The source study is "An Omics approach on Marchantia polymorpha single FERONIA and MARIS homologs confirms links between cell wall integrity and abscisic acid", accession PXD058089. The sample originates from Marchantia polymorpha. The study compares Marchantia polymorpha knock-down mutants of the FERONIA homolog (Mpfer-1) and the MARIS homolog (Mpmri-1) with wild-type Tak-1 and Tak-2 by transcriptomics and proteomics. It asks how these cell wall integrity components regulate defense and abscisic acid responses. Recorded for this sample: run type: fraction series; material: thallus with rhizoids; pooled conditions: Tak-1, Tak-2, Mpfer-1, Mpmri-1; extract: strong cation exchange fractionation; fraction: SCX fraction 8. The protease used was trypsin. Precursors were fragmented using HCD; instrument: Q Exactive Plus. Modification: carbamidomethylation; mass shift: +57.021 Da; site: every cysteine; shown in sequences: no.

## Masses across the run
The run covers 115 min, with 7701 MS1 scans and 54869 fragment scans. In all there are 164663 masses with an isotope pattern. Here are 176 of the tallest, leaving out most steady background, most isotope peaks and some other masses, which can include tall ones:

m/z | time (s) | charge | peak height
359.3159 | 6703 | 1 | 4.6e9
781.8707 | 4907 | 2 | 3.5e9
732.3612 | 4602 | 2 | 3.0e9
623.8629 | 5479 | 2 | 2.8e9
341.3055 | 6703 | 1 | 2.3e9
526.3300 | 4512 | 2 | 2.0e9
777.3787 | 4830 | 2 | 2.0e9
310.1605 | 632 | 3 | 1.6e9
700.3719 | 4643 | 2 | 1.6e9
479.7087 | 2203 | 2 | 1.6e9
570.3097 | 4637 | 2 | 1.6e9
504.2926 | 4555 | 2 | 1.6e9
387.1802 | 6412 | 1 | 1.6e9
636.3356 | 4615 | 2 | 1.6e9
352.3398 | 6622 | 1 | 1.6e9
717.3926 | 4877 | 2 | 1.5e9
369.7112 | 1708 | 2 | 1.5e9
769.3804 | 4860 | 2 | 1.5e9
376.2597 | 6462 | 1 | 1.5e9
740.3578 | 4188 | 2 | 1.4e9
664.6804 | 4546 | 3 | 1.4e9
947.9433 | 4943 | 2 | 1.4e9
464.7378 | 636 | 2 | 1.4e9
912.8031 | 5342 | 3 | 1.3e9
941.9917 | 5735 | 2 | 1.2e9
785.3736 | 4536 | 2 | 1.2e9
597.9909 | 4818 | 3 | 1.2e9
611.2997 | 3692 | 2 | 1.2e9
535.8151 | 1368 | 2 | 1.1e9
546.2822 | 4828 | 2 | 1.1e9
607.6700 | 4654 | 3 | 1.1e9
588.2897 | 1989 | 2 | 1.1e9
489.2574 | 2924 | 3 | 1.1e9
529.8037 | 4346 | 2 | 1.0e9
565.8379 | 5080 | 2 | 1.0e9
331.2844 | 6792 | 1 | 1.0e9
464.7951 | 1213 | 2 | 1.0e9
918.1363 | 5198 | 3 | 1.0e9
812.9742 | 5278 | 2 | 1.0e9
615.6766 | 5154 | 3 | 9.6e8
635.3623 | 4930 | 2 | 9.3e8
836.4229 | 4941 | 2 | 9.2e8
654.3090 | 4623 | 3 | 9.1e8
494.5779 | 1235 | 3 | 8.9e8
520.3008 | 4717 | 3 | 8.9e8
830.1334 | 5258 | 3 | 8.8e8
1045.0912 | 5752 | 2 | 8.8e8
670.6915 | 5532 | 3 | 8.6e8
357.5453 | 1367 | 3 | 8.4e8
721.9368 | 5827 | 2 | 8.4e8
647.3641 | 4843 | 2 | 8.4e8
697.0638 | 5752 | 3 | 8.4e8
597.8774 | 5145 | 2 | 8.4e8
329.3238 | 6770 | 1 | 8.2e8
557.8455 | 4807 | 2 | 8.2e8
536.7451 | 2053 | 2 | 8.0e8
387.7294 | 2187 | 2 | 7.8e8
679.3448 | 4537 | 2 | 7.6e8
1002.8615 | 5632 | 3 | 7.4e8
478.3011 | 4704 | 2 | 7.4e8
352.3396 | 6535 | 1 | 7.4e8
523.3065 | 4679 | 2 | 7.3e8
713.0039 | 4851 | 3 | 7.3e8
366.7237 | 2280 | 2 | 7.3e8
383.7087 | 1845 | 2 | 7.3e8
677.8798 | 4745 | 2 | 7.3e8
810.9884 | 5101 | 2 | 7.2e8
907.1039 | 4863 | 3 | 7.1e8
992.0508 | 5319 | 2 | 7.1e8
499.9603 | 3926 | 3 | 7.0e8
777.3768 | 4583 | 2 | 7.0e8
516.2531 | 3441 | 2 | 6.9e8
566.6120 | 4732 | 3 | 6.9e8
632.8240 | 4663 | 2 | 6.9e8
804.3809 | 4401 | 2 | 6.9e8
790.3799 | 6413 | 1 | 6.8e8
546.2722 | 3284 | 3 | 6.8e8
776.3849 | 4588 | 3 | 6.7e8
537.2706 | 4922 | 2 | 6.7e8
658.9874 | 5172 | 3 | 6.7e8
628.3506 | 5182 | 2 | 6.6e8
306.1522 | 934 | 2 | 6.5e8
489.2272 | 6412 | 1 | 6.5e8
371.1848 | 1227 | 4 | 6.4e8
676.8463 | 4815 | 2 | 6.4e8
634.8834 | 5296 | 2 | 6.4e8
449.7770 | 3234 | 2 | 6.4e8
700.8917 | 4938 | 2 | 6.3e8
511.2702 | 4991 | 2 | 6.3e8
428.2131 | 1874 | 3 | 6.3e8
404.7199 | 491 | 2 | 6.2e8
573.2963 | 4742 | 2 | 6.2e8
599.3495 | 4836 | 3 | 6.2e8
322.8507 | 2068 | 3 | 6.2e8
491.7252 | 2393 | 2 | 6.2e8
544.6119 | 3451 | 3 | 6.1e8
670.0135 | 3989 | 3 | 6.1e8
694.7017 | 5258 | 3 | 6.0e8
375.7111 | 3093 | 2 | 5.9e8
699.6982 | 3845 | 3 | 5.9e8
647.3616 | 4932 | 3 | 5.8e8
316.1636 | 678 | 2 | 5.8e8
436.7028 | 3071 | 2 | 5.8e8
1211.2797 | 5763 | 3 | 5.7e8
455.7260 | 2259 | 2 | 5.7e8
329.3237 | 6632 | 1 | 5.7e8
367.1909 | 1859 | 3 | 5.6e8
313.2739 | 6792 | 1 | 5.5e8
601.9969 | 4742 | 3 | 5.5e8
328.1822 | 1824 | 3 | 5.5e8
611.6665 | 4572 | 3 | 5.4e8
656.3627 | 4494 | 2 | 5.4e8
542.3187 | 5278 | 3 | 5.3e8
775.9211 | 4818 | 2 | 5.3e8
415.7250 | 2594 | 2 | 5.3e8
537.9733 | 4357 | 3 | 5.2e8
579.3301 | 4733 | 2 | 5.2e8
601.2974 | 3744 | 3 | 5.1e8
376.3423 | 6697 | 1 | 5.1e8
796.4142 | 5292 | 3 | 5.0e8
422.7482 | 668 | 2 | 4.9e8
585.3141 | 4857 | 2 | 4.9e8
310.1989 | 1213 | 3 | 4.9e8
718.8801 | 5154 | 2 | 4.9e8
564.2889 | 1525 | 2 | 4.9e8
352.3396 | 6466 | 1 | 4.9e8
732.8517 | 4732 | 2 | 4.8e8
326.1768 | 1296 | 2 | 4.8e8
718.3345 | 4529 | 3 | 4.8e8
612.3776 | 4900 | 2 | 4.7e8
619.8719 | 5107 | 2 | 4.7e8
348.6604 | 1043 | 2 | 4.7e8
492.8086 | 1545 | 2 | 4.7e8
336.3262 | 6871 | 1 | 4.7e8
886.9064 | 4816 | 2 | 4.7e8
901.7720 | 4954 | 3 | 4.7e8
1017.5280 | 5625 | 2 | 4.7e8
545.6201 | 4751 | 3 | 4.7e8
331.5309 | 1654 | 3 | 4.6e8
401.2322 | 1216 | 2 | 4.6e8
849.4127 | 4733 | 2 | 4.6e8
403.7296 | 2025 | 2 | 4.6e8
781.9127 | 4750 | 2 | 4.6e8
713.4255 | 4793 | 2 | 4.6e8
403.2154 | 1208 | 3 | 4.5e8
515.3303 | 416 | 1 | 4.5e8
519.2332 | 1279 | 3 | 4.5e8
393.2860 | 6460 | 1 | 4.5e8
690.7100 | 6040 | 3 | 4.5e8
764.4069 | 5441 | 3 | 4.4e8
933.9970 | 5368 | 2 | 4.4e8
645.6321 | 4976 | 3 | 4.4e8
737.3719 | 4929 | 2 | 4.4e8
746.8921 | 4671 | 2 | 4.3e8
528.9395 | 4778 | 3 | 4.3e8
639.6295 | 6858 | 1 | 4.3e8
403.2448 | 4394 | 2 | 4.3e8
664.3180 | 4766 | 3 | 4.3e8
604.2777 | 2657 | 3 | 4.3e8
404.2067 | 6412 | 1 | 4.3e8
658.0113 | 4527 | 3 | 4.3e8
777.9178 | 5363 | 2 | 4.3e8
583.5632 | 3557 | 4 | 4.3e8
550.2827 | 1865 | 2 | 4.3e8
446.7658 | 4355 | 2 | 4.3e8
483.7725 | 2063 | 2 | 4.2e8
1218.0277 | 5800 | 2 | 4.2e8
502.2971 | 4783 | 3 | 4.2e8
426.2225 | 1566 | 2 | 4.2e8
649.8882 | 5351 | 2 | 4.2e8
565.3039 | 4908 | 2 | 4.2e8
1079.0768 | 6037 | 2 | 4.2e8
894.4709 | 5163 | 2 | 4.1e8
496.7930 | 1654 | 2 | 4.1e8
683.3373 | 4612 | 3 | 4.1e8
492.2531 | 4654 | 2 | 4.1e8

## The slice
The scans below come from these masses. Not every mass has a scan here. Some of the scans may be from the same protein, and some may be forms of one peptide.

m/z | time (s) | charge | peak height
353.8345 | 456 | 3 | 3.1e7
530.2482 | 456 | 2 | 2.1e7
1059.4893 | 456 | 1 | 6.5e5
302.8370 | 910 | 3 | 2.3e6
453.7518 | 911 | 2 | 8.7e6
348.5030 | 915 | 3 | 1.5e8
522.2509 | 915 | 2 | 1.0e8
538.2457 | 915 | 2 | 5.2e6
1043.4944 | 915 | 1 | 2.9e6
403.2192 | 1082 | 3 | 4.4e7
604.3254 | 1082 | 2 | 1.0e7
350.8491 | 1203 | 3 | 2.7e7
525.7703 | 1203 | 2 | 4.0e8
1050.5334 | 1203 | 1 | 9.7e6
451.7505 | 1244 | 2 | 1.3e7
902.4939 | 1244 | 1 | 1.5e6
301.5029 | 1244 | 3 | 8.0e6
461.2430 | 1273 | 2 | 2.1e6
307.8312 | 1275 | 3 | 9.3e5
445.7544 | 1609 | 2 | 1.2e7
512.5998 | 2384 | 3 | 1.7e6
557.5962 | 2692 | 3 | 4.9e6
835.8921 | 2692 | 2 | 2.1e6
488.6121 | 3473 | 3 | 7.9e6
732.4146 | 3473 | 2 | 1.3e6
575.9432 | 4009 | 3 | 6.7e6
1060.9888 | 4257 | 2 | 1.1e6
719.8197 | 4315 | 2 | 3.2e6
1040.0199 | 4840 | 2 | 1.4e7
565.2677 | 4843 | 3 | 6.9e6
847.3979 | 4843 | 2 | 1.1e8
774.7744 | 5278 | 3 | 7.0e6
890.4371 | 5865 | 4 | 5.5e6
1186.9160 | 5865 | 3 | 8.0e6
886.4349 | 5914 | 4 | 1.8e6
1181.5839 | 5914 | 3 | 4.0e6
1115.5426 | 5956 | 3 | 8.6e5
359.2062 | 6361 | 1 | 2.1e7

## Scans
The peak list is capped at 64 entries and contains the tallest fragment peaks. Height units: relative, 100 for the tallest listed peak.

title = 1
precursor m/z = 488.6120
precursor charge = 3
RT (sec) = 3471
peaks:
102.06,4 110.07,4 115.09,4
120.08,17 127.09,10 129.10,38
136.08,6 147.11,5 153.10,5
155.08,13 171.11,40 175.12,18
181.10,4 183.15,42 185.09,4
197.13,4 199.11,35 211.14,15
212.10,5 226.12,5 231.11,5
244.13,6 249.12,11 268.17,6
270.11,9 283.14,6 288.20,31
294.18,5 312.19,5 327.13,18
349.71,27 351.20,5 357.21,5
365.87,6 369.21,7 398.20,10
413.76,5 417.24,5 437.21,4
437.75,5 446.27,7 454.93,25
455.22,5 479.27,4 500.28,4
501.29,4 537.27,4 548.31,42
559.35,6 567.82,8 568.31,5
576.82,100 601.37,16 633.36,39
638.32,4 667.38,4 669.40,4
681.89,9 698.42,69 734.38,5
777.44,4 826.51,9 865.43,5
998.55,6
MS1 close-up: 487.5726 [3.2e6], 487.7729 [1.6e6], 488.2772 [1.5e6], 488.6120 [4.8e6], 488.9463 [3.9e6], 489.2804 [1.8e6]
Marked peaks:
- 576.82: y11++
- 698.42: y6
- 183.15: internal PI-CO
- 548.31: y10++
- 171.11: a2
- 633.36: y12++
- 199.11: b2
- 288.20: y2
- 349.71: y6++
- 454.93: y13+++
- 175.12: y1
- 327.13: internal GPGD
- 601.37: y5
- 211.14: internal PI
- 155.08: internal GP
- 398.20: internal PGDK
- 127.09: internal GP-CO
- 270.11: internal PGD
- 681.89: y13++
- 826.51: y7
- 567.82: y11-H2O++
- 369.21: b4
- 998.55: y9
- 268.17: internal PIG
- 244.13: internal DK
- 417.24: y3
- 413.76: y7++
- 351.20: b4-H2O
- 312.19: b3
- 212.10: internal GPG
- 568.31: y11-NH3++
- 294.18: b3-H2O
- 102.06: imm. E
- 537.27: internal PIGPGD
- 181.10: b2-H2O
- 638.32: b7
Ranked matches:
- TPIGPGDKPLAEIR, probability 0.99
Source protein: Peptidyl-prolyl cis-trans isomerase (AXG93_4875s1470, A0A176WMQ9)

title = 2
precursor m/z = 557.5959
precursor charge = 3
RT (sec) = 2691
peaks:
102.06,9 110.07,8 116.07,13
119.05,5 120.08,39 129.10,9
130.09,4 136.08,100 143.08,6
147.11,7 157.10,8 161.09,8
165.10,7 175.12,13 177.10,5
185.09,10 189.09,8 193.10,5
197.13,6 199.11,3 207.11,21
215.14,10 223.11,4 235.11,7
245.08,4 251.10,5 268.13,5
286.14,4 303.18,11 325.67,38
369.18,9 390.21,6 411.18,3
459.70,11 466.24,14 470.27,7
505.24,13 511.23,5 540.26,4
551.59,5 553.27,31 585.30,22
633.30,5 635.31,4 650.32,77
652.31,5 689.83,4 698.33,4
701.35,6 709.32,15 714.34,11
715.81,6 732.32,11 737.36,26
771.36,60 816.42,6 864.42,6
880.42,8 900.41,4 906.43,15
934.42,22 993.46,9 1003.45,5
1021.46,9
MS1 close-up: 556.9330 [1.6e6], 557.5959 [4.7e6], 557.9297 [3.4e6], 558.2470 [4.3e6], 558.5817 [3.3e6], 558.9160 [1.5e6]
Marked peaks:
- 136.08: imm. Y
- 650.32: y6
- 771.36: b7
- 325.67: y6++
- 553.27: y5
- 737.36: y7
- 585.30: b5
- 934.42: b8
- 906.43: a8
- 466.24: y4
- 175.12: y1
- 714.34: b6
- 303.18: y3
- 185.09: internal SP
- 369.18: y7++
- 102.06: imm. E
- 1021.46: b9
- 993.46: a9
- 157.10: internal SP-CO
- 470.27: b4
- 1003.45: b9-H2O
- 633.30: y6-NH3
- 177.10: b3-H2O++
- 551.59: parent-H2O+++
- 511.23: b9++
- 251.10: internal YS
- 900.41: y8
- 245.08: internal DE
- 223.11: internal YS-CO
Ranked matches:
- DRVVDEGYSPSYGAR, probability 0.99
Source protein: Clp R domain-containing protein (AXG93_2584s1030, A0A176VGI2)

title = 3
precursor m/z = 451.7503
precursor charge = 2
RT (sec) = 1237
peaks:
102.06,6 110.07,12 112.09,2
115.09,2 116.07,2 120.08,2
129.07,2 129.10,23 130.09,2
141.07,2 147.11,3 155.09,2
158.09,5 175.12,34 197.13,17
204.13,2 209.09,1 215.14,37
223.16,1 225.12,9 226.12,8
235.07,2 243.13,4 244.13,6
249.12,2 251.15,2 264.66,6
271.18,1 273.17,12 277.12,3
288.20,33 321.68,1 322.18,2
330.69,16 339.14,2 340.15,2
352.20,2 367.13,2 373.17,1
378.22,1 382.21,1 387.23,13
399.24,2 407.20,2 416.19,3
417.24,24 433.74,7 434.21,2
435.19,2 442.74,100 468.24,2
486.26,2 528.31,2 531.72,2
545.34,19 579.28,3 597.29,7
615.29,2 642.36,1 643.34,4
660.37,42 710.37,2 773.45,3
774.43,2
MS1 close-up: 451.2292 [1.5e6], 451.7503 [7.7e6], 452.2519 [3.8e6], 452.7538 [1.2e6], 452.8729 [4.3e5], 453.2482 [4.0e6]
Marked peaks:
- 442.74: parent-H2O++
- 660.37: y5
- 215.14: a2
- 175.12: y1
- 288.20: y2
- 417.24: y3
- 545.34: y4
- 330.69: y5++
- 387.23: y6++
- 273.17: y4++
- 225.12: b2-H2O
- 597.29: b5-H2O
- 264.66: y4-NH3++
- 102.06: a1
- 244.13: internal DK
- 158.09: y1-NH3
- 243.13: b2
- 643.34: y5-NH3
- 773.45: y6
- 399.24: y3-H2O
- 112.09: imm. R-NH3
- 615.29: b5
- 340.15: b3-H2O
- 528.31: y4-NH3
- 468.24: b4-H2O
- 486.26: b4
- 710.37: b6-H2O
- 321.68: y5-H2O++
- 642.36: y5-H2O
- 378.22: y6-H2O++
- 373.17: internal DKE
- 271.18: y2-NH3
Ranked matches:
- ELDKELR, probability 0.99
Source protein: Clp R domain-containing protein (AXG93_2584s1030, A0A176VGI2)

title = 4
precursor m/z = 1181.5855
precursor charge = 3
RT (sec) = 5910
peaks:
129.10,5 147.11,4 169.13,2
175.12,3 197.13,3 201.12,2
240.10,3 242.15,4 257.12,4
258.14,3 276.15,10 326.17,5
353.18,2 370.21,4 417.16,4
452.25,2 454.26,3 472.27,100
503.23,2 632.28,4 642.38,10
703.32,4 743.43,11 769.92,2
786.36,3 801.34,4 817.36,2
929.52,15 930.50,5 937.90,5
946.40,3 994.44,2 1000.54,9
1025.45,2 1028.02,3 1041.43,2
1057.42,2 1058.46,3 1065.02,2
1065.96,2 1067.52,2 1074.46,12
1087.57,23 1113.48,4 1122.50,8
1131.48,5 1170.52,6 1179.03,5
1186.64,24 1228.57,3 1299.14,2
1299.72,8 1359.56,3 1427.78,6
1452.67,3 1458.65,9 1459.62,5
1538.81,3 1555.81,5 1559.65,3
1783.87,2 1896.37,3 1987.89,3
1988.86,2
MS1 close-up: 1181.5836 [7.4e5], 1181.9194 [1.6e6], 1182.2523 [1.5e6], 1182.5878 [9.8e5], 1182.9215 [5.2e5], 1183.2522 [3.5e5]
Marked peaks:
- 472.27: y4
- 1186.64: y11
- 1087.57: y10
- 929.52: y8
- 1074.46: b10
- 743.43: y7
- 276.15: y2
- 642.38: y6
- 1458.65: b14
- 1000.54: y9
- 1299.72: y12
- 1122.50: b21++
- 1427.78: y13
- 1170.52: b22-NH3++
- 129.10: y1-H2O
- 1179.03: b22++
- 937.90: b18++
- 1555.81: y14
- 326.17: internal PVE
- 1131.48: b11
- 242.15: internal IQ
- 703.32: b7
- 417.16: internal AESE
- 257.12: internal QQ
- 632.28: b6
- 1113.48: b11-H2O
- 370.21: internal IQQ
- 147.11: y1
- 258.14: y2-H2O
- 1538.81: y14-NH3
- 1359.56: b13
- 1058.46: b20++
- 197.13: internal PV
- 946.40: b9
- 1228.57: b23++
- 1987.89: b19
- 454.26: y4-H2O
- 817.36: b8
- 169.13: internal PV-CO
- 503.23: b5
- 769.92: y14-NH3++
- 201.12: internal VT
- 994.44: b19++
- 1299.14: y24++
- 1057.42: b10-NH3
Ranked matches:
- SKAESEANEQGPMVTEADIQQIVSAWTGIPVEK, probability 0.99
Source protein: Clp R domain-containing protein (AXG93_2584s1030, A0A176VGI2)

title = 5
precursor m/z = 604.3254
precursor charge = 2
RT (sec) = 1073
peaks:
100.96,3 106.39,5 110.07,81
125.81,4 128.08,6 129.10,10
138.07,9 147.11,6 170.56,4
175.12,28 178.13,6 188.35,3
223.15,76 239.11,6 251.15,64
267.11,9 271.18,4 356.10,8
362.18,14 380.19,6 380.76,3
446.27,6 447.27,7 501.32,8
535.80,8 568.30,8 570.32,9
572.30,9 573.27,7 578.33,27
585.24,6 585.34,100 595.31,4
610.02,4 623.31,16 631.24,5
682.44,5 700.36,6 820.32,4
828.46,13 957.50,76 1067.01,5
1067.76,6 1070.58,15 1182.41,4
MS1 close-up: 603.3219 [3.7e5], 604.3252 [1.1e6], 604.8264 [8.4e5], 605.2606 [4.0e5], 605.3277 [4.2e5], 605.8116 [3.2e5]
Marked peaks:
- 585.34: y5
- 110.07: imm. H
- 957.50: y8
- 223.15: a2
- 251.15: b2
- 175.12: y1
- 623.31: b5
- 1070.58: y9
- 362.18: b3-H2O
- 828.46: y7
- 535.80: y9++
- 380.19: b3
- 700.36: y6
Ranked matches:
- HIEKDPALER, probability 0.99
Source protein: Clp R domain-containing protein (AXG93_2584s1030, A0A176VGI2)

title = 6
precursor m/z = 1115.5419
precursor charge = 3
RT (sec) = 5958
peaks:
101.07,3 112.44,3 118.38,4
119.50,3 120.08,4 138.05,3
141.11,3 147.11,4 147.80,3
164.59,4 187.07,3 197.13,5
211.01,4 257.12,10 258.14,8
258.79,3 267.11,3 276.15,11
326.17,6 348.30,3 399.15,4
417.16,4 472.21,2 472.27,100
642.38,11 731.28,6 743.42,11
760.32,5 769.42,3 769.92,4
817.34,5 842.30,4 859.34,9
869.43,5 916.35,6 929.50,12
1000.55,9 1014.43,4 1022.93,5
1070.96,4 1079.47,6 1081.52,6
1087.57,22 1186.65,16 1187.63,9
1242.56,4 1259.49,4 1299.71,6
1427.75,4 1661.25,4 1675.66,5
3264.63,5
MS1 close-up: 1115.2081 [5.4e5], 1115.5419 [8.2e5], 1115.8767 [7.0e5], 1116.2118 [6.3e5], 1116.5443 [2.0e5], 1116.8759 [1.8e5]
Marked peaks:
- 472.27: y4
- 1087.57: y10
- 1186.65: y11
- 929.50: y8
- 276.15: y2
- 642.38: y6
- 743.42: y7
- 257.12: internal QQ
- 859.34: b8
- 1000.55: y9
- 258.14: y2-H2O
- 731.28: b7
- 1299.71: y12
- 326.17: internal PVE
- 916.35: b9
- 197.13: internal PV
- 1675.66: b16
- 842.30: b8-NH3
- 399.15: b4-H2O
- 417.16: b4
- 769.92: y14-H2O++ iso1
- 147.11: y1
- 769.42: y14-H2O++
- 187.07: internal AD
Ranked matches:
- AESEANEQGPM(+15.99)VTEADIQQIVSAWTGIPVEK via the M+1 peak, probability 0.95
Source protein: Clp R domain-containing protein (AXG93_2584s1030, A0A176VGI2)

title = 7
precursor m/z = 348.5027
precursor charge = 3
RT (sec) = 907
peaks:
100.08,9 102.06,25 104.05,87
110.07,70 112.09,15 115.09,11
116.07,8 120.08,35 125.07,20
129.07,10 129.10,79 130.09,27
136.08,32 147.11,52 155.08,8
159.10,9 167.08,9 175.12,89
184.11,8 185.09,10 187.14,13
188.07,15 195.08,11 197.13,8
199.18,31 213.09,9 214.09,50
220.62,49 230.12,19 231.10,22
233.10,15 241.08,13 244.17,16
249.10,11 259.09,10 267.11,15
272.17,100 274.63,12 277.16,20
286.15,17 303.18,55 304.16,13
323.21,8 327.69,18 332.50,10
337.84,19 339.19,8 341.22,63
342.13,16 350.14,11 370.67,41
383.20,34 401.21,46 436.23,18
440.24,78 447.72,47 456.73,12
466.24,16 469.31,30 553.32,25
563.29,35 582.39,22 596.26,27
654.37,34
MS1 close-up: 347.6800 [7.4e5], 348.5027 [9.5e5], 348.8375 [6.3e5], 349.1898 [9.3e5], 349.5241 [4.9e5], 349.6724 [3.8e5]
Marked peaks:
- 175.12: y1
- 104.05: imm. M
- 440.24: y3
- 110.07: imm. H
- 303.18: y2
- 220.62: y3++
- 447.72: y7-H2O++
- 654.37: y5
- 383.20: y6-H2O++
- 102.06: imm. E
- 553.32: y4
- 277.16: y4++
- 327.69: y5++
- 286.15: y2-NH3
- 112.09: imm. R-NH3
- 233.10: a2
- 456.73: y7++
Ranked matches:
- MEETLHQR, probability 0.99
Source protein: Clp R domain-containing protein (AXG93_2584s1030, A0A176VGI2)

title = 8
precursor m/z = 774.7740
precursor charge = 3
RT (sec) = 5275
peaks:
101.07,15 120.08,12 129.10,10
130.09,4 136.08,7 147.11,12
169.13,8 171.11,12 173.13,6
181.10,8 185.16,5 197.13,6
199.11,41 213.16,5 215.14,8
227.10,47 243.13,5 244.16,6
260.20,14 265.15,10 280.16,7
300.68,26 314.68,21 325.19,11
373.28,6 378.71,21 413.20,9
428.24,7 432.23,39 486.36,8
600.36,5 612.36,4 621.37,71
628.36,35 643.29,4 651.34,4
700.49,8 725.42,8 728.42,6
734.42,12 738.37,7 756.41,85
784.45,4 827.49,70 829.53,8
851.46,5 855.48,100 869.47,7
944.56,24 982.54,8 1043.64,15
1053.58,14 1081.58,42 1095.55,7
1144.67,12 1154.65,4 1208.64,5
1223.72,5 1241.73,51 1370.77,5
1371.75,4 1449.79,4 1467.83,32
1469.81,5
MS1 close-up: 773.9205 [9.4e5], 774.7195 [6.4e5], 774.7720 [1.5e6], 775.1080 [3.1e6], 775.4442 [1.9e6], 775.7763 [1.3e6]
Marked peaks:
- 855.48: b7
- 756.41: b6
- 621.37: y11++
- 827.49: a7
- 1241.73: y11
- 227.10: internal PE
- 1081.58: b9
- 199.11: internal PT
- 432.23: b3
- 628.36: b5
- 1467.83: y13
- 944.56: y8
- 378.71: b6++
- 314.68: b5++
- 1043.64: y9
- 101.07: imm. Q
- 260.20: y2
- 1053.58: a9
- 120.08: imm. F
- 1144.67: y10
- 734.42: y13++
- 147.11: y1
- 171.11: internal PT-CO
- 325.19: internal QPV
- 129.10: y1-H2O
- 265.15: b4++
- 413.20: internal PTVD
- 486.36: y4
- 700.49: y6
- 169.13: internal PV-CO
- 181.10: internal PT-H2O
- 215.14: internal TI
- 725.42: y13-H2O++
- 428.24: b7++
- 373.28: y3
- 728.42: a6
- 197.13: internal PV
- 1370.77: y12
- 1223.72: y11-H2O
- 600.36: a5
- 612.36: y11-H2O++
- 643.29: internal PTVDET
- 130.09: y1-NH3
Ranked matches:
- RFQPVQVPEPTVDETILILK, probability 0.99
Source protein: Clp R domain-containing protein (AXG93_2584s1030, A0A176VGI2)

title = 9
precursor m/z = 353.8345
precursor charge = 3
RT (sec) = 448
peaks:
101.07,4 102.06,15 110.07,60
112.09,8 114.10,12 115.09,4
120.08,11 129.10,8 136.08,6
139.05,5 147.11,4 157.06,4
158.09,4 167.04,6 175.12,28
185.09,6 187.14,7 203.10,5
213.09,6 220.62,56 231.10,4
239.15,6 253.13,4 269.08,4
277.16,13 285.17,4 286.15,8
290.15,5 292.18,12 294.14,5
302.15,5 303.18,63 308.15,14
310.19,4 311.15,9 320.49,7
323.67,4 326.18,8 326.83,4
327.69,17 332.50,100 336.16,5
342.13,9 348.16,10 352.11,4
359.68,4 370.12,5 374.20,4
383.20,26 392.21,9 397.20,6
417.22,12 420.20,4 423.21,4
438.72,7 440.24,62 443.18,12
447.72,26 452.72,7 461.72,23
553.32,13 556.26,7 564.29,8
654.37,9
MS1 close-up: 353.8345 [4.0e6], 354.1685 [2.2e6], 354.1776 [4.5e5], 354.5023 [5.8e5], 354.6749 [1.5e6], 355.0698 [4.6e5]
Against scan 7, the neutral mass is about 16.00 Da heavier. Shared peaks include that scan's y1, y2, y3, y3++, y4, y4++, y5 and y5++.
Marked peaks:
- 332.50: parent-CH4SO+++
- 303.18: y2
- 440.24: y3
- 110.07: imm. H
- 220.62: y3++
- 175.12: y1
- 383.20: y6-H2O++
- 447.72: y7-H2O++
- 327.69: y5++
- 102.06: imm. E
- 277.16: y4++
- 553.32: y4
- 443.18: b4-CH4SO
- 348.16: parent-NH3+++
- 392.21: y6++
- 342.13: b3-CH4SO
- 654.37: y5
- 286.15: y2-NH3
- 112.09: imm. R-NH3
- 556.26: b5-CH4SO
- 213.09: b2-CH4SO
- 203.10: internal ET-CO
- 423.21: y3-NH3
- 285.17: y2-H2O
- 158.09: y1-NH3
- 231.10: internal ET
- 101.07: imm. Q
Ranked matches:
- M(+15.99)EETLHQR, probability 0.99
Source protein: Clp R domain-containing protein (AXG93_2584s1030, A0A176VGI2)

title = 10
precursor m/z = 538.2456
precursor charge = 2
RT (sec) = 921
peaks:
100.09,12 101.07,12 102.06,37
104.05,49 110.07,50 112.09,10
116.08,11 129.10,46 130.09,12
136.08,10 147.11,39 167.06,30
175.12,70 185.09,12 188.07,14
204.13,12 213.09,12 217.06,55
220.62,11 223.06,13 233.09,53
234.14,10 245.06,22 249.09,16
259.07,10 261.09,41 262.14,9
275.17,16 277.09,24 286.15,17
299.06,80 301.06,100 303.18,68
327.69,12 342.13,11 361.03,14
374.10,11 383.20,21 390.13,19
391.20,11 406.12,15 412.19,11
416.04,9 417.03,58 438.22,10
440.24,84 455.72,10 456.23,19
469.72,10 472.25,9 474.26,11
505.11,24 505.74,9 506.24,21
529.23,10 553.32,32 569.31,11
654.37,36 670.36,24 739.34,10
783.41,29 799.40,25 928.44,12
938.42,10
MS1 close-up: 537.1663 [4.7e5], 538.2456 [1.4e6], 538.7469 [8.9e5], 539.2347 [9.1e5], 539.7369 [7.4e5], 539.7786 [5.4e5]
Relative to scan 9, this peptide measures about 15.99 Da heavier. The peaks in common include that scan's y1 and y2. Moved by the same mass: that scan's y3 to 456.23, y4 to 569.31, y5 to 670.36.
Marked peaks:
- 175.12: y1
- 303.18: y2
- 110.07: imm. H
- 104.05: imm. M
- 102.06: imm. E
- 799.40: y6
- 277.09: b2
- 670.36: y5
- 506.24: parent-CH4SO++
- 456.23: y3
- 286.15: y2-NH3
- 249.09: a2
- 406.12: b3
- 928.44: y7
- 101.07: imm. Q
- 213.09: b2-CH4SO
- 342.13: b3-CH4SO
- 569.31: y4
- 391.20: y6-H2O++
- 438.22: y3-H2O
- 455.72: y7-H2O++
- 259.07: b2-H2O
- 112.09: imm. R-NH3
- 529.23: parent-H2O++
Ranked matches:
- M(+15.99)EETLH(+15.99)QR, probability 0.55
- other, probability 0.45
Source protein: Clp R domain-containing protein (AXG93_2584s1030, A0A176VGI2), if the peptide is right

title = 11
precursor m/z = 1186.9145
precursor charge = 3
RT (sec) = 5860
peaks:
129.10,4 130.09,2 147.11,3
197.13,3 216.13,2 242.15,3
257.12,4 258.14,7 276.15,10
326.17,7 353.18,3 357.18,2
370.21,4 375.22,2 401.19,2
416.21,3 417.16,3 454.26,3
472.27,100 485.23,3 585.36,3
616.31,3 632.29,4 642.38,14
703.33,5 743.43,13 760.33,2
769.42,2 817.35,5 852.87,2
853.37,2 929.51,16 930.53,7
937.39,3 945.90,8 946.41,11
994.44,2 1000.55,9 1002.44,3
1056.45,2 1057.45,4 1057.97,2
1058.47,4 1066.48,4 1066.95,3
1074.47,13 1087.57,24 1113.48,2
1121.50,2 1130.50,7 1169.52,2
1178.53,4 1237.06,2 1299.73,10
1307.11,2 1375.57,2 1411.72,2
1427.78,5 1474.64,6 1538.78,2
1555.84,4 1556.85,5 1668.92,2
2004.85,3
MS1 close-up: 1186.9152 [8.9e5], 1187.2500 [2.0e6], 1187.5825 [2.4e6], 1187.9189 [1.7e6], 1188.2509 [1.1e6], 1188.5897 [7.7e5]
Relative to scan 4, the neutral mass is about 15.99 Da heavier. The peaks in common include that scan's y6, y7, y8, y9, y10, y12, y13 and y14. Shifted by that mass, divided by the ion's charge: scan 4's b13 to 1375.57, b14 to 1474.64, b18++ to 945.90, b19++ to 1002.44, b20++ to 1066.48.
Marked peaks:
- 472.27: y4
- 1087.57: y10
- 929.51: y8
- 642.38: y6
- 1074.47: b10
- 743.43: y7
- 946.41: b9
- 1299.73: y12
- 276.15: y2
- 1000.55: y9
- 945.90: b18++
- 1130.50: b21++
- 258.14: y2-H2O
- 326.17: internal PVE
- 1474.64: b14
- 1427.78: y13
- 703.33: b7
- 1556.85: y14 iso1
- 1178.53: b22-NH3++
- 129.10: y1-H2O
- 370.21: internal IQQ
- 1555.84: y14
- 632.29: b6
- 1066.48: b20++
- 257.12: internal QQ
- 1058.47: b20-NH3++ iso1
- 454.26: y4-H2O
- 242.15: internal IQ
- 585.36: y5
- 197.13: internal PV
- 416.21: b4
- 1002.44: b19++
- 417.16: internal AESE
- 147.11: y1
- 937.39: b18-NH3++
- 401.19: internal GPM(+15.99)V
- 1057.97: b20-NH3++
- 1375.57: b13
- 1113.48: b11-H2O
- 216.13: b2
- 375.22: y3
- 1056.45: b10-H2O
- 852.87: b16++
- 769.42: y14-H2O++
- 357.18: internal DIQ
- 1121.50: b21-H2O++
- 130.09: y1-NH3
- 1668.92: y15
Ranked matches:
- SKAESEANEQGPM(+15.99)VTEADIQQIVSAWTGIPVEK, probability 0.99
Source protein: Clp R domain-containing protein (AXG93_2584s1030, A0A176VGI2)

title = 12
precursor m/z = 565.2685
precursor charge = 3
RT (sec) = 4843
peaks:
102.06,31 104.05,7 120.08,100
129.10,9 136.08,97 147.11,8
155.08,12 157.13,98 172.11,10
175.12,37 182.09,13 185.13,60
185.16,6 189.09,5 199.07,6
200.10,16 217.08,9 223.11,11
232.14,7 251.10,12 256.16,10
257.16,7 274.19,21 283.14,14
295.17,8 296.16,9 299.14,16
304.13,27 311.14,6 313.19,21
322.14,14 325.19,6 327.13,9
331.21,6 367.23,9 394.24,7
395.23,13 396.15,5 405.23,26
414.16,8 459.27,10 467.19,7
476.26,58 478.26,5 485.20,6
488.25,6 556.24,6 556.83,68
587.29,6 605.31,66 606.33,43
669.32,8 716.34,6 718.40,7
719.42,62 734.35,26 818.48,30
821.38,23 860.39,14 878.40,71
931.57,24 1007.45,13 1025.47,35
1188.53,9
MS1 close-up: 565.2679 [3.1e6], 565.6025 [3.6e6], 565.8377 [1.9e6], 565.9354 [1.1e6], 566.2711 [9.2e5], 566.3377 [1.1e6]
Marked peaks:
- 120.08: imm. F
- 157.13: a2
- 136.08: imm. Y
- 878.40: y8
- 605.31: y5
- 185.13: b2
- 476.26: y4
- 175.12: y1
- 1025.47: y9
- 102.06: imm. E
- 304.13: internal ASY-H2O
- 734.35: y6
- 405.23: y3
- 821.38: y7
- 274.19: y2
- 299.14: internal YY-CO
- 860.39: y8-H2O
- 322.14: internal ASY
- 283.14: internal YF-CO
- 1007.45: y9-H2O
- 251.10: internal SY
- 223.11: internal SY-CO
- 256.16: b3
- 327.13: internal YY
- 217.08: internal SE
- 1188.53: y10
- 414.16: internal SYY
- 669.32: b6
- 257.16: y2-NH3
- 104.05: imm. M
- 199.07: internal SE-H2O
- 488.25: b5-H2O
- 587.29: y5-H2O
- 485.20: internal ASYY
- 325.19: b4-H2O
- 311.14: internal YF
- 716.34: y6-H2O
- 396.15: internal SYY-H2O
- 189.09: internal SE-CO
Ranked matches:
- ALASYYFGSEEAMVR, probability 0.99
Source protein: Clp R domain-containing protein (AXG93_2584s1030, A0A176VGI2)

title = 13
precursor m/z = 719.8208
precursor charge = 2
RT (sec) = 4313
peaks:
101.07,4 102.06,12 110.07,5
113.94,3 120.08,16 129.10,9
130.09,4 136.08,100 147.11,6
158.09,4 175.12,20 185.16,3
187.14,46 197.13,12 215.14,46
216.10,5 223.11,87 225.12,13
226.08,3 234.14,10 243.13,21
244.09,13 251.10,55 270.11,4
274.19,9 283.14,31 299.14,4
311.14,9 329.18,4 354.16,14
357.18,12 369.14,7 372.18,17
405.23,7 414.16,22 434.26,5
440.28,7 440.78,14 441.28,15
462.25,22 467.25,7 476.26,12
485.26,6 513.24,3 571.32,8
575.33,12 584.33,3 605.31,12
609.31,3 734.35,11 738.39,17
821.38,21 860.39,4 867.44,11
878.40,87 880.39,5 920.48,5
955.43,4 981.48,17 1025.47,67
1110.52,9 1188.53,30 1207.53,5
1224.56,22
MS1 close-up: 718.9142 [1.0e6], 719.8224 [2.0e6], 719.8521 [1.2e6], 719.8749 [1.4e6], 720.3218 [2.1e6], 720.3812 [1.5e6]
Compared with scan 12, the neutral mass is about 255.16 Da lighter. Recurring here: that scan's y3, y4, y5, y6, y7, y8, y9 and y10. Moved by the same mass: that scan's b6 to 414.16 (b3 here).
Marked peaks:
- 136.08: imm. Y
- 878.40: y8
- 223.11: a2
- 1025.47: y9
- 251.10: b2
- 283.14: internal YF-CO
- 1188.53: y10
- 414.16: b3
- 821.38: y7
- 175.12: y1
- 120.08: imm. F
- 102.06: imm. E
- 605.31: y5
- 476.26: y4
- 734.35: y6
- 274.19: y2
- 311.14: internal YF
- 405.23: y3
- 158.09: y1-NH3
- 860.39: y8-H2O
- 513.24: y9++
Ranked matches:
- SYYFGSEEAMVR, probability 0.99
Source protein: Clp R domain-containing protein (AXG93_2584s1030, A0A176VGI2)

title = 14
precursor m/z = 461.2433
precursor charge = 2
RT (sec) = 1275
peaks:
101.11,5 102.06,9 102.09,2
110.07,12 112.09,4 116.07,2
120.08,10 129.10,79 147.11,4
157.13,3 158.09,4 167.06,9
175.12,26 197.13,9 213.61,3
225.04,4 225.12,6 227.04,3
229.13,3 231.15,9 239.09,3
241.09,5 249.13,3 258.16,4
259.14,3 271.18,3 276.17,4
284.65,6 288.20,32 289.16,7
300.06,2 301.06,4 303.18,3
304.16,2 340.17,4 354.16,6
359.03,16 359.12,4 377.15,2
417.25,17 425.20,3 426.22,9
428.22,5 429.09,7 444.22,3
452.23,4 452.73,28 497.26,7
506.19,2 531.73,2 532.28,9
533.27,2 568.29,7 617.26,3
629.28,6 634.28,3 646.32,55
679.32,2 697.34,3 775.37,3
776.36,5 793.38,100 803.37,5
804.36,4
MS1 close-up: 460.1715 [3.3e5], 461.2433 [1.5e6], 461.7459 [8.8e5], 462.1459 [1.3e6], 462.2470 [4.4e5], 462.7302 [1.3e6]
Marked peaks:
- 793.38: y6
- 646.32: y5
- 288.20: y2
- 452.73: parent-NH3++
- 175.12: y1
- 417.25: y3
- 120.08: imm. F
- 102.06: imm. E
- 532.28: y4
- 629.28: y5-NH3
- 101.11: a1
- 776.36: y6-NH3
- 276.17: b2
- 452.23: parent-H2O++
- 258.16: b2-H2O
- 112.09: imm. R-NH3
- 158.09: y1-NH3
- 359.12: internal NDE
- 259.14: b2-NH3
- 271.18: y2-NH3
- 634.28: b5
- 617.26: b5-NH3
- 775.37: y6-H2O
- 377.15: internal FND
- 506.19: internal FNDE
Ranked matches:
- KFNDEIR, probability 0.99
Source protein: Peptidyl-prolyl cis-trans isomerase (AXG93_4875s1470, A0A176WMQ9)

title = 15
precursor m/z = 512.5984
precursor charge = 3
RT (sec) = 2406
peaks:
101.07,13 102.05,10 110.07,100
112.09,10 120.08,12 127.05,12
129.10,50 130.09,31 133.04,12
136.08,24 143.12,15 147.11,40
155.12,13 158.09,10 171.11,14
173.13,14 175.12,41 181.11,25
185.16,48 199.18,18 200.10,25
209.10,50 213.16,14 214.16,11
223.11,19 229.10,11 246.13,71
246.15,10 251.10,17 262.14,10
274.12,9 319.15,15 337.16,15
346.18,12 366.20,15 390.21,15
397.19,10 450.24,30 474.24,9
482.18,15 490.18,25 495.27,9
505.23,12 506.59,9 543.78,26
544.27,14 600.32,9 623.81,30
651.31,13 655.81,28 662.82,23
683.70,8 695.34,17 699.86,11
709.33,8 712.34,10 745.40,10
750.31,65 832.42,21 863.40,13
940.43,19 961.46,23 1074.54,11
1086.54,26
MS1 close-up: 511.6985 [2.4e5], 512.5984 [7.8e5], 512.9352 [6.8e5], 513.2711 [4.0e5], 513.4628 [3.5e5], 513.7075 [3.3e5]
Marked peaks:
- 110.07: imm. H
- 209.10: b2
- 129.10: y1-H2O
- 147.11: y1
- 130.09: y1-NH3
- 450.24: b4
- 1086.54: y9
- 543.78: y9++
- 181.11: a2
- 695.34: b12++
- 337.16: b3
- 366.20: y6++
- 319.15: b3-H2O
- 101.07: imm. Q
- 699.86: y12++
- 112.09: imm. R-NH3
- 102.05: imm. E
- 262.14: y2
- 600.32: y10++
- 506.59: parent-H2O+++
Ranked matches:
- HAQLPEEARELDK, probability 0.99
Source protein: Clp R domain-containing protein (AXG93_2584s1030, A0A176VGI2)

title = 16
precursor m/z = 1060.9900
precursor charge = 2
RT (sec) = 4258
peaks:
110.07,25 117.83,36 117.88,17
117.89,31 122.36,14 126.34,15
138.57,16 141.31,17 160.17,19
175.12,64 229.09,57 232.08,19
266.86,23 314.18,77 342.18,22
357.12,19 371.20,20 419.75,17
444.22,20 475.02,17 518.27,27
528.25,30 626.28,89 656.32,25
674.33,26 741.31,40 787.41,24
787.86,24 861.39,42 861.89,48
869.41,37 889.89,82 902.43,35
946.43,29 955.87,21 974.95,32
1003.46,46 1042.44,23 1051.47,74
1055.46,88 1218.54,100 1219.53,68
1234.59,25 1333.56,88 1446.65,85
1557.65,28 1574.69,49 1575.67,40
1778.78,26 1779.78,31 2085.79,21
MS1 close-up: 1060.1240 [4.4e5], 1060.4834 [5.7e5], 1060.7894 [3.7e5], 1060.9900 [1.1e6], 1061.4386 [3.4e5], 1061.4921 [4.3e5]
Marked peaks:
- 1218.54: y10
- 626.28: y5
- 1333.56: y11
- 1055.46: y9
- 1446.65: y12
- 889.89: y15++
- 314.18: a5
- 1051.47: parent-H2O++
- 175.12: y1
- 229.09: b4
- 1574.69: y13
- 861.89: y14++ iso1
- 1003.46: y18++
- 861.39: y14++
- 741.31: y6
- 869.41: y7
- 902.43: b10
- 974.95: y17++
- 1779.78: y15 iso1
- 528.25: b7-H2O
- 946.43: y16++
- 1557.65: y13-NH3
- 674.33: b8
- 1778.78: y15
- 656.32: b8-H2O
- 787.41: b9
- 787.86: y13++
- 342.18: b5
Ranked matches:
- GGGGIGFQLDYGEKDSSYNR via the M+1 peak, probability 0.99
Source protein: Clp R domain-containing protein (AXG93_2584s1030, A0A176VGI2)

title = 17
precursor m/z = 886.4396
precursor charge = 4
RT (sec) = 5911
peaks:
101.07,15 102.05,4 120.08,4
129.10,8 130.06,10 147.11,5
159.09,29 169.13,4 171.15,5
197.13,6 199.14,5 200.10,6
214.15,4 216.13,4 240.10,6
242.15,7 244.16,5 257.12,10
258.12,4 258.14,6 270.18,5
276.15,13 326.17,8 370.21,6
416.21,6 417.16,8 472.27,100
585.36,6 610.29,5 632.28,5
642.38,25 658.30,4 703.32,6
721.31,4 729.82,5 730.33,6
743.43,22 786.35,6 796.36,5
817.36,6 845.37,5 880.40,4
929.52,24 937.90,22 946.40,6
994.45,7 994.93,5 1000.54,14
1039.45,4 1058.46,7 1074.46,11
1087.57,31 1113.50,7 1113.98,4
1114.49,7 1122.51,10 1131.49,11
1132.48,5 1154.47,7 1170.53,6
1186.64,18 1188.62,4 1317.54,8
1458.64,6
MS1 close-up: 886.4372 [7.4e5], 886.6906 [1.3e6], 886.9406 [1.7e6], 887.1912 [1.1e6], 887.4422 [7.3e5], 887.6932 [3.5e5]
The same neutral mass as scan 4, in a different charge state and at about the same time. Recurring here: scan 4's y2, y4, y6, y7, y8, y9, y10 and y11.
Marked peaks:
- 472.27: y4
- 1087.57: y10
- 159.09: imm. W
- 642.38: y6
- 929.52: y8
- 937.90: b18++
- 743.43: y7
- 1186.64: y11
- 101.07: imm. Q
- 1000.54: y9
- 276.15: y2
- 1074.46: b10
- 1131.49: b11
- 257.12: internal QQ
- 1122.51: b21++
- 129.10: y1-H2O
- 417.16: internal AESE
- 326.17: internal PVE
- 1114.49: b21-NH3++ iso1
- 1058.46: b20++
- 994.45: b19++
- 242.15: internal IQ
- 585.36: y5
- 258.14: y2-H2O
- 703.32: b7
- 416.21: b4
- 197.13: internal PV
- 1458.64: b14
- 817.36: b8
- 946.40: b9
- 370.21: internal IQQ
- 1170.53: b22-NH3++
- 147.11: y1
- 729.82: b14++
- 632.28: b6
- 1113.98: b21-NH3++
- 214.15: internal IQ-CO
- 258.12: internal AW
- 880.40: b17++
- 721.31: b14-NH3++
- 169.13: internal PV-CO
- 102.05: imm. E
- 216.13: b2
Ranked matches:
- SKAESEANEQGPMVTEADIQQIVSAWTGIPVEK, probability 0.99
Source protein: Clp R domain-containing protein (AXG93_2584s1030, A0A176VGI2)

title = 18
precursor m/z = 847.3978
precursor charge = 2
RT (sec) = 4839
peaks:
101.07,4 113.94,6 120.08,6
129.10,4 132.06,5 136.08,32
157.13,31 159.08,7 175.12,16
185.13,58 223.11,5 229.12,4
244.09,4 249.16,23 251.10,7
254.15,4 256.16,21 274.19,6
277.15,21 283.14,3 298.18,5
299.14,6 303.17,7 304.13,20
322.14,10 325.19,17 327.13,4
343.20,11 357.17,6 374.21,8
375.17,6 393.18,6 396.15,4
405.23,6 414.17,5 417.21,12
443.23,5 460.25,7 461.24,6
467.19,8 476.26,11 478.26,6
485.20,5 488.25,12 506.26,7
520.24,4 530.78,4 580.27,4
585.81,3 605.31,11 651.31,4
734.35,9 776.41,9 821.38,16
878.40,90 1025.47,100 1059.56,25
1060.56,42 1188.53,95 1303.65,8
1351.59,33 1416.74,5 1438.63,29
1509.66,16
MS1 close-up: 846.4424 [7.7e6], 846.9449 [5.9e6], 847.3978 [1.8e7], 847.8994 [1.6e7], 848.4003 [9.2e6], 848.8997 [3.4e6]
The same neutral mass as scan 12, at another charge and at about the same time. Shared peaks include scan 12's y3, y4, y5, y6, y7, y8, y9 and y10.
Marked peaks:
- 1025.47: y9
- 1188.53: y10
- 878.40: y8
- 185.13: b2
- 1351.59: y11
- 136.08: imm. Y
- 157.13: a2
- 1438.63: y12
- 256.16: b3
- 304.13: internal ASY-H2O
- 325.19: b4-H2O
- 821.38: y7
- 175.12: y1
- 1509.66: y13
- 488.25: b5-H2O
- 343.20: b4
- 476.26: y4
- 605.31: y5
- 322.14: internal ASY
- 734.35: y6
- 506.26: b5
- 159.08: internal AS
- 251.10: internal SY
- 478.26: a5
- 299.14: internal YY-CO
- 405.23: y3
- 274.19: y2
- 120.08: imm. F
- 414.17: internal SYY
- 223.11: internal SY-CO
- 485.20: internal ASYY
- 327.13: internal YY
- 651.31: b6-H2O
- 396.15: internal SYY-H2O
Ranked matches:
- ALASYYFGSEEAMVR, probability 0.99
Source protein: Clp R domain-containing protein (AXG93_2584s1030, A0A176VGI2)

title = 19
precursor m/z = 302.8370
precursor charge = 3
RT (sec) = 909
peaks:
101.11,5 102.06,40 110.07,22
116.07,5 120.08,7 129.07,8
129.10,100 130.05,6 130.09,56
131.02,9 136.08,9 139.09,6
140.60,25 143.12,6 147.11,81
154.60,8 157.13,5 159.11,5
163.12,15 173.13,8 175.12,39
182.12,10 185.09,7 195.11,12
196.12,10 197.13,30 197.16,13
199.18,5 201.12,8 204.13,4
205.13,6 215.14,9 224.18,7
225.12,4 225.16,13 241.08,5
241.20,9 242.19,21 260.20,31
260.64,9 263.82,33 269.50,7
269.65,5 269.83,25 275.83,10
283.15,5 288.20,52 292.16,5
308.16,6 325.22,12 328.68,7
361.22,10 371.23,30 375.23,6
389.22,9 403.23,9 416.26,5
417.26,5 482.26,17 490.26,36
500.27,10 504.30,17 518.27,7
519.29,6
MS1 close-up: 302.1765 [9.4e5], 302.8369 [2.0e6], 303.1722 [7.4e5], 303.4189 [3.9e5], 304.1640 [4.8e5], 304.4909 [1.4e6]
Marked peaks:
- 129.10: y1-H2O
- 147.11: y1
- 130.09: y1-NH3
- 102.06: imm. E
- 260.20: y2
- 371.23: y3-H2O
- 242.19: b2
- 225.16: b2-NH3
- 195.11: b3++
- 325.22: b3-CH4SO
- 500.27: y4-H2O
- 389.22: b3
- 518.27: b4
- 224.18: b2-H2O
- 101.11: a1
Ranked matches:
- KLM(+15.99)EEIK, probability 0.95
Source protein: Clp R domain-containing protein (AXG93_2584s1030, A0A176VGI2)

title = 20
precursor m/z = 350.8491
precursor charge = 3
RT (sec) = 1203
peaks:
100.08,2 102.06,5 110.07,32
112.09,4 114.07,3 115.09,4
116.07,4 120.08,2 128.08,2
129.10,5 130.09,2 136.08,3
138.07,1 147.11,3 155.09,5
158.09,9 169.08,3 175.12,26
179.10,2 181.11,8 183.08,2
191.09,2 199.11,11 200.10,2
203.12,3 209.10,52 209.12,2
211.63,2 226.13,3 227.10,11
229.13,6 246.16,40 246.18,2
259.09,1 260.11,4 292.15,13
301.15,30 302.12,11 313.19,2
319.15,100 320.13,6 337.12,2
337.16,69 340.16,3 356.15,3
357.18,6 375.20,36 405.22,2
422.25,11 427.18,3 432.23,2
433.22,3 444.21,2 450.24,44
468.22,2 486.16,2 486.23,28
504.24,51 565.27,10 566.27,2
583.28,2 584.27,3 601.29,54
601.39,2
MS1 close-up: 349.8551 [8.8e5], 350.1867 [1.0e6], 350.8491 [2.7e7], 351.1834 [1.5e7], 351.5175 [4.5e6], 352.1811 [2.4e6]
Compared with scan 15, the neutral mass is about 485.25 Da lighter. Shared peaks include scan 15's b2, b3 and b4. Shifted by that mass, divided by the ion's charge: scan 15's y9 to 601.29 (y5 here), y9++ to 301.15 (y5++ here).
Marked peaks:
- 319.15: b3-H2O
- 337.16: b3
- 601.29: y5
- 209.10: b2
- 504.24: y4
- 450.24: b4
- 246.16: y2
- 375.20: y3
- 110.07: imm. H
- 301.15: y5++
- 486.23: y4-H2O
- 175.12: y1
- 292.15: y5-H2O++
- 227.10: internal PE
- 422.25: a4
- 199.11: internal PE-CO
- 158.09: y1-NH3
- 181.11: a2
- 229.13: y2-NH3
- 357.18: y3-H2O
- 320.13: b3-NH3
- 102.06: imm. E
- 112.09: imm. R-NH3
- 433.22: b4-NH3
- 356.15: internal PEE
- 169.08: b3++
- 584.27: y5-NH3
- 427.18: internal PEEA
- 179.10: y3-H2O++
- 191.09: b2-H2O
- 583.28: y5-H2O
- 432.23: b4-H2O
- 313.19: internal AQL
- 200.10: internal AQ
- 259.09: internal EE
Ranked matches:
- HAQLPEEAR, probability 0.99
Source protein: Clp R domain-containing protein (AXG93_2584s1030, A0A176VGI2)

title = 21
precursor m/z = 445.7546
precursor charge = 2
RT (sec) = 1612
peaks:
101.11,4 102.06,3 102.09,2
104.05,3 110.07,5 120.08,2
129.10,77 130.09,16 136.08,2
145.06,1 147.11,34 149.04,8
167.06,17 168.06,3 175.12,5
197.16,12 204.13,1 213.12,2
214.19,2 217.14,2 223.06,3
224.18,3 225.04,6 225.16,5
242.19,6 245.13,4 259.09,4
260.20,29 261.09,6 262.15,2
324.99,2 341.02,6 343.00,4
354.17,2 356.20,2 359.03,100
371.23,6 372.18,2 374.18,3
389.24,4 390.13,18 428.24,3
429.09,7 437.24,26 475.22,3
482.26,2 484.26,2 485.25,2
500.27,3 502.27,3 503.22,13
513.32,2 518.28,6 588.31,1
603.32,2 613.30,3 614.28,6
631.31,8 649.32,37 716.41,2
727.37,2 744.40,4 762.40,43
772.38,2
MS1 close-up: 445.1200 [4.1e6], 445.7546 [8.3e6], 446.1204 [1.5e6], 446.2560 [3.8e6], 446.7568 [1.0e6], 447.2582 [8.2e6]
Relative to scan 19, the neutral mass is about 15.99 Da lighter. Recurring here: scan 19's b2, y1 and y2. Shifted by that mass: scan 19's b4 to 502.27.
Marked peaks:
- 129.10: y1-H2O
- 762.40: y6
- 649.32: y5
- 147.11: y1
- 260.20: y2
- 437.24: parent-NH3++
- 390.13: internal MEE
- 130.09: y1-NH3
- 503.22: internal LMEE
- 631.31: b5
- 242.19: b2
- 614.28: b5-NH3
- 518.28: y4
- 371.23: y3-H2O
- 261.09: internal ME
- 225.16: b2-NH3
- 259.09: internal EE
- 389.24: y3
- 245.13: internal LM
- 744.40: b6
- 101.11: a1
- 224.18: b2-H2O
- 613.30: b5-H2O
- 500.27: y4-H2O
- 502.27: b4
- 374.18: internal LME
- 102.06: imm. E
- 104.05: imm. M
- 603.32: a5
- 217.14: internal LM-CO
- 356.20: b3-NH3
- 372.18: internal EEI
- 354.17: internal EEI-H2O
- 727.37: b6-NH3
- 484.26: b4-H2O
- 214.19: a2
Ranked matches:
- KLMEEIK, probability 0.99
Source protein: Clp R domain-containing protein (AXG93_2584s1030, A0A176VGI2)

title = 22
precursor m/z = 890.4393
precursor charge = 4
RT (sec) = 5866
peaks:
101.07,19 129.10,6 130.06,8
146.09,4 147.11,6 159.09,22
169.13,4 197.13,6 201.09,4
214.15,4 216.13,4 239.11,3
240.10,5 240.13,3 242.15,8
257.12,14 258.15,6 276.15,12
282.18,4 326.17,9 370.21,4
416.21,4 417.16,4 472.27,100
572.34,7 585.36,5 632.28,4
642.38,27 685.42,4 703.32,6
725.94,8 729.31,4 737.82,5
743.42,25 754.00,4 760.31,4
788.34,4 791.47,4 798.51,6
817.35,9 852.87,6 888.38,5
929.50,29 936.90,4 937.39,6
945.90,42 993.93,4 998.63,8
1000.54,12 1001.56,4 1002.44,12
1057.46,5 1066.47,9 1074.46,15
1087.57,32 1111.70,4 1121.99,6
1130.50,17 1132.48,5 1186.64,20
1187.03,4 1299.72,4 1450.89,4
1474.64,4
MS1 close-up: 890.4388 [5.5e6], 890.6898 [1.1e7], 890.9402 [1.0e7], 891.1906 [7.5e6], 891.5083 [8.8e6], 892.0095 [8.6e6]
Same neutral mass as scan 11, in a different charge state and at about the same time. Shared peaks include that scan's y4, y5, y6, y7, y8, y9, y10 and y12.
Marked peaks:
- 472.27: y4
- 945.90: b18++
- 1087.57: y10
- 929.50: y8
- 642.38: y6
- 743.42: y7
- 159.09: imm. W
- 1186.64: y11
- 101.07: imm. Q
- 1130.50: b21++
- 1074.46: b10
- 257.12: internal QQ
- 1002.44: b19++
- 276.15: y2
- 1000.54: y9
- 326.17: internal PVE
- 1066.47: b20++
- 242.15: internal IQ
- 937.39: b18-NH3++
- 258.15: y2-H2O
- 703.32: b7
- 129.10: y1-H2O
- 1121.99: b21-NH3++
- 852.87: b16++
- 147.11: y1
- 197.13: internal PV
- 888.38: b17++
- 585.36: y5
- 737.82: b14++
- 993.93: b19-NH3++
- 370.21: internal IQQ
- 632.28: b6
- 216.13: b2
- 788.34: b15++
- 1474.64: b14
- 936.90: b18-H2O++
- 416.21: b4
- 1299.72: y12
- 417.16: internal AESE
- 214.15: internal IQ-CO
- 201.09: internal AE
- 729.31: b14-NH3++
- 169.13: internal PV-CO
- 1187.03: b22++
Ranked matches:
- SKAESEANEQGPM(+15.99)VTEADIQQIVSAWTGIPVEK, probability 0.99
Source protein: Clp R domain-containing protein (AXG93_2584s1030, A0A176VGI2)

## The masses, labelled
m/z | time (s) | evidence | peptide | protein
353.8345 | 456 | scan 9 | M(+15.99)EETLHQR | Clp R domain-containing protein (A0A176VGI2)
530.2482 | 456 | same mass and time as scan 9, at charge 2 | M(+15.99)EETLHQR | Clp R domain-containing protein (A0A176VGI2)
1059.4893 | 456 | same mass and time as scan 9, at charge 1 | M(+15.99)EETLHQR | Clp R domain-containing protein (A0A176VGI2)
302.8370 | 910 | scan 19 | KLM(+15.99)EEIK | Clp R domain-containing protein (A0A176VGI2)
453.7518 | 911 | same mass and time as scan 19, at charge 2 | KLM(+15.99)EEIK | Clp R domain-containing protein (A0A176VGI2)
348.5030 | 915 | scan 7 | MEETLHQR | Clp R domain-containing protein (A0A176VGI2)
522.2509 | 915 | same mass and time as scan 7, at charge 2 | MEETLHQR | Clp R domain-containing protein (A0A176VGI2)
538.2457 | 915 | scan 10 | M(+15.99)EETLH(+15.99)QR (uncertain) | Clp R domain-containing protein (A0A176VGI2), if the peptide is right
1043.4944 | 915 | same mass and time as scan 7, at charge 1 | MEETLHQR | Clp R domain-containing protein (A0A176VGI2)
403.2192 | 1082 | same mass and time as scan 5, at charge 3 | HIEKDPALER | Clp R domain-containing protein (A0A176VGI2)
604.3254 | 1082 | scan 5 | HIEKDPALER | Clp R domain-containing protein (A0A176VGI2)
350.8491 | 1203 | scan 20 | HAQLPEEAR | Clp R domain-containing protein (A0A176VGI2)
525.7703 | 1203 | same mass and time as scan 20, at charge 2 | HAQLPEEAR | Clp R domain-containing protein (A0A176VGI2)
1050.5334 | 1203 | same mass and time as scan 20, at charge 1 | HAQLPEEAR | Clp R domain-containing protein (A0A176VGI2)
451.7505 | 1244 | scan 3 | ELDKELR | Clp R domain-containing protein (A0A176VGI2)
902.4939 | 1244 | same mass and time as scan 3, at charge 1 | ELDKELR | Clp R domain-containing protein (A0A176VGI2)
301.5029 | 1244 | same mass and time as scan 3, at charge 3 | ELDKELR | Clp R domain-containing protein (A0A176VGI2)
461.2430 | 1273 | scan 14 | KFNDEIR | Peptidyl-prolyl cis-trans isomerase (A0A176WMQ9)
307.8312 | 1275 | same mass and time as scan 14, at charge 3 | KFNDEIR | Peptidyl-prolyl cis-trans isomerase (A0A176WMQ9)
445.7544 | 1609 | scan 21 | KLMEEIK | Clp R domain-containing protein (A0A176VGI2)
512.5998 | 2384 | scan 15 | HAQLPEEARELDK | Clp R domain-containing protein (A0A176VGI2)
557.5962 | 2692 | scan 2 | DRVVDEGYSPSYGAR | Clp R domain-containing protein (A0A176VGI2)
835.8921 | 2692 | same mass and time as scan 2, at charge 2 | DRVVDEGYSPSYGAR | Clp R domain-containing protein (A0A176VGI2)
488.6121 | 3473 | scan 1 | TPIGPGDKPLAEIR | Peptidyl-prolyl cis-trans isomerase (A0A176WMQ9)
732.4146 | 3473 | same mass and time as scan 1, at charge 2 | TPIGPGDKPLAEIR | Peptidyl-prolyl cis-trans isomerase (A0A176WMQ9)
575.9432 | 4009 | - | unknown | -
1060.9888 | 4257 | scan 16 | GGGGIGFQLDYGEKDSSYNR via the M+1 peak | Clp R domain-containing protein (A0A176VGI2)
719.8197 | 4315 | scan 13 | SYYFGSEEAMVR | Clp R domain-containing protein (A0A176VGI2)
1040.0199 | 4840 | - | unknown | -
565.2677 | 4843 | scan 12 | ALASYYFGSEEAMVR | Clp R domain-containing protein (A0A176VGI2)
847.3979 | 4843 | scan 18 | ALASYYFGSEEAMVR | Clp R domain-containing protein (A0A176VGI2)
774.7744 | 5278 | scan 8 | RFQPVQVPEPTVDETILILK | Clp R domain-containing protein (A0A176VGI2)
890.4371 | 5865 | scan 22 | SKAESEANEQGPM(+15.99)VTEADIQQIVSAWTGIPVEK | Clp R domain-containing protein (A0A176VGI2)
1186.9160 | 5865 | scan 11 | SKAESEANEQGPM(+15.99)VTEADIQQIVSAWTGIPVEK | Clp R domain-containing protein (A0A176VGI2)
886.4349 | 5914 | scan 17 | SKAESEANEQGPMVTEADIQQIVSAWTGIPVEK | Clp R domain-containing protein (A0A176VGI2)
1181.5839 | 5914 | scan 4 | SKAESEANEQGPMVTEADIQQIVSAWTGIPVEK | Clp R domain-containing protein (A0A176VGI2)
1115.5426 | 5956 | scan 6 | AESEANEQGPM(+15.99)VTEADIQQIVSAWTGIPVEK via the M+1 peak | Clp R domain-containing protein (A0A176VGI2)
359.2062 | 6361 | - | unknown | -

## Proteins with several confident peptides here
- Scans 1 and 14: 2 peptides of Peptidyl-prolyl cis-trans isomerase (AXG93_4875s1470, A0A176WMQ9). These scans cover residues 97-103 and 161-174 of its 187 residues.
- Scans 2, 3, 4, 5, 6, 7, 8, 9, 11, 12, 13, 15, 16, 17, 18, 19, 20, 21 and 22: 13 peptides of Clp R domain-containing protein (AXG93_2584s1030, A0A176VGI2). These scans cover residues 564-570, 624-653, 707-722, 765-797, 809-816, 864-878, 975-994 and 1059-1073 of its 1135 residues. Scan 10 may belong here too.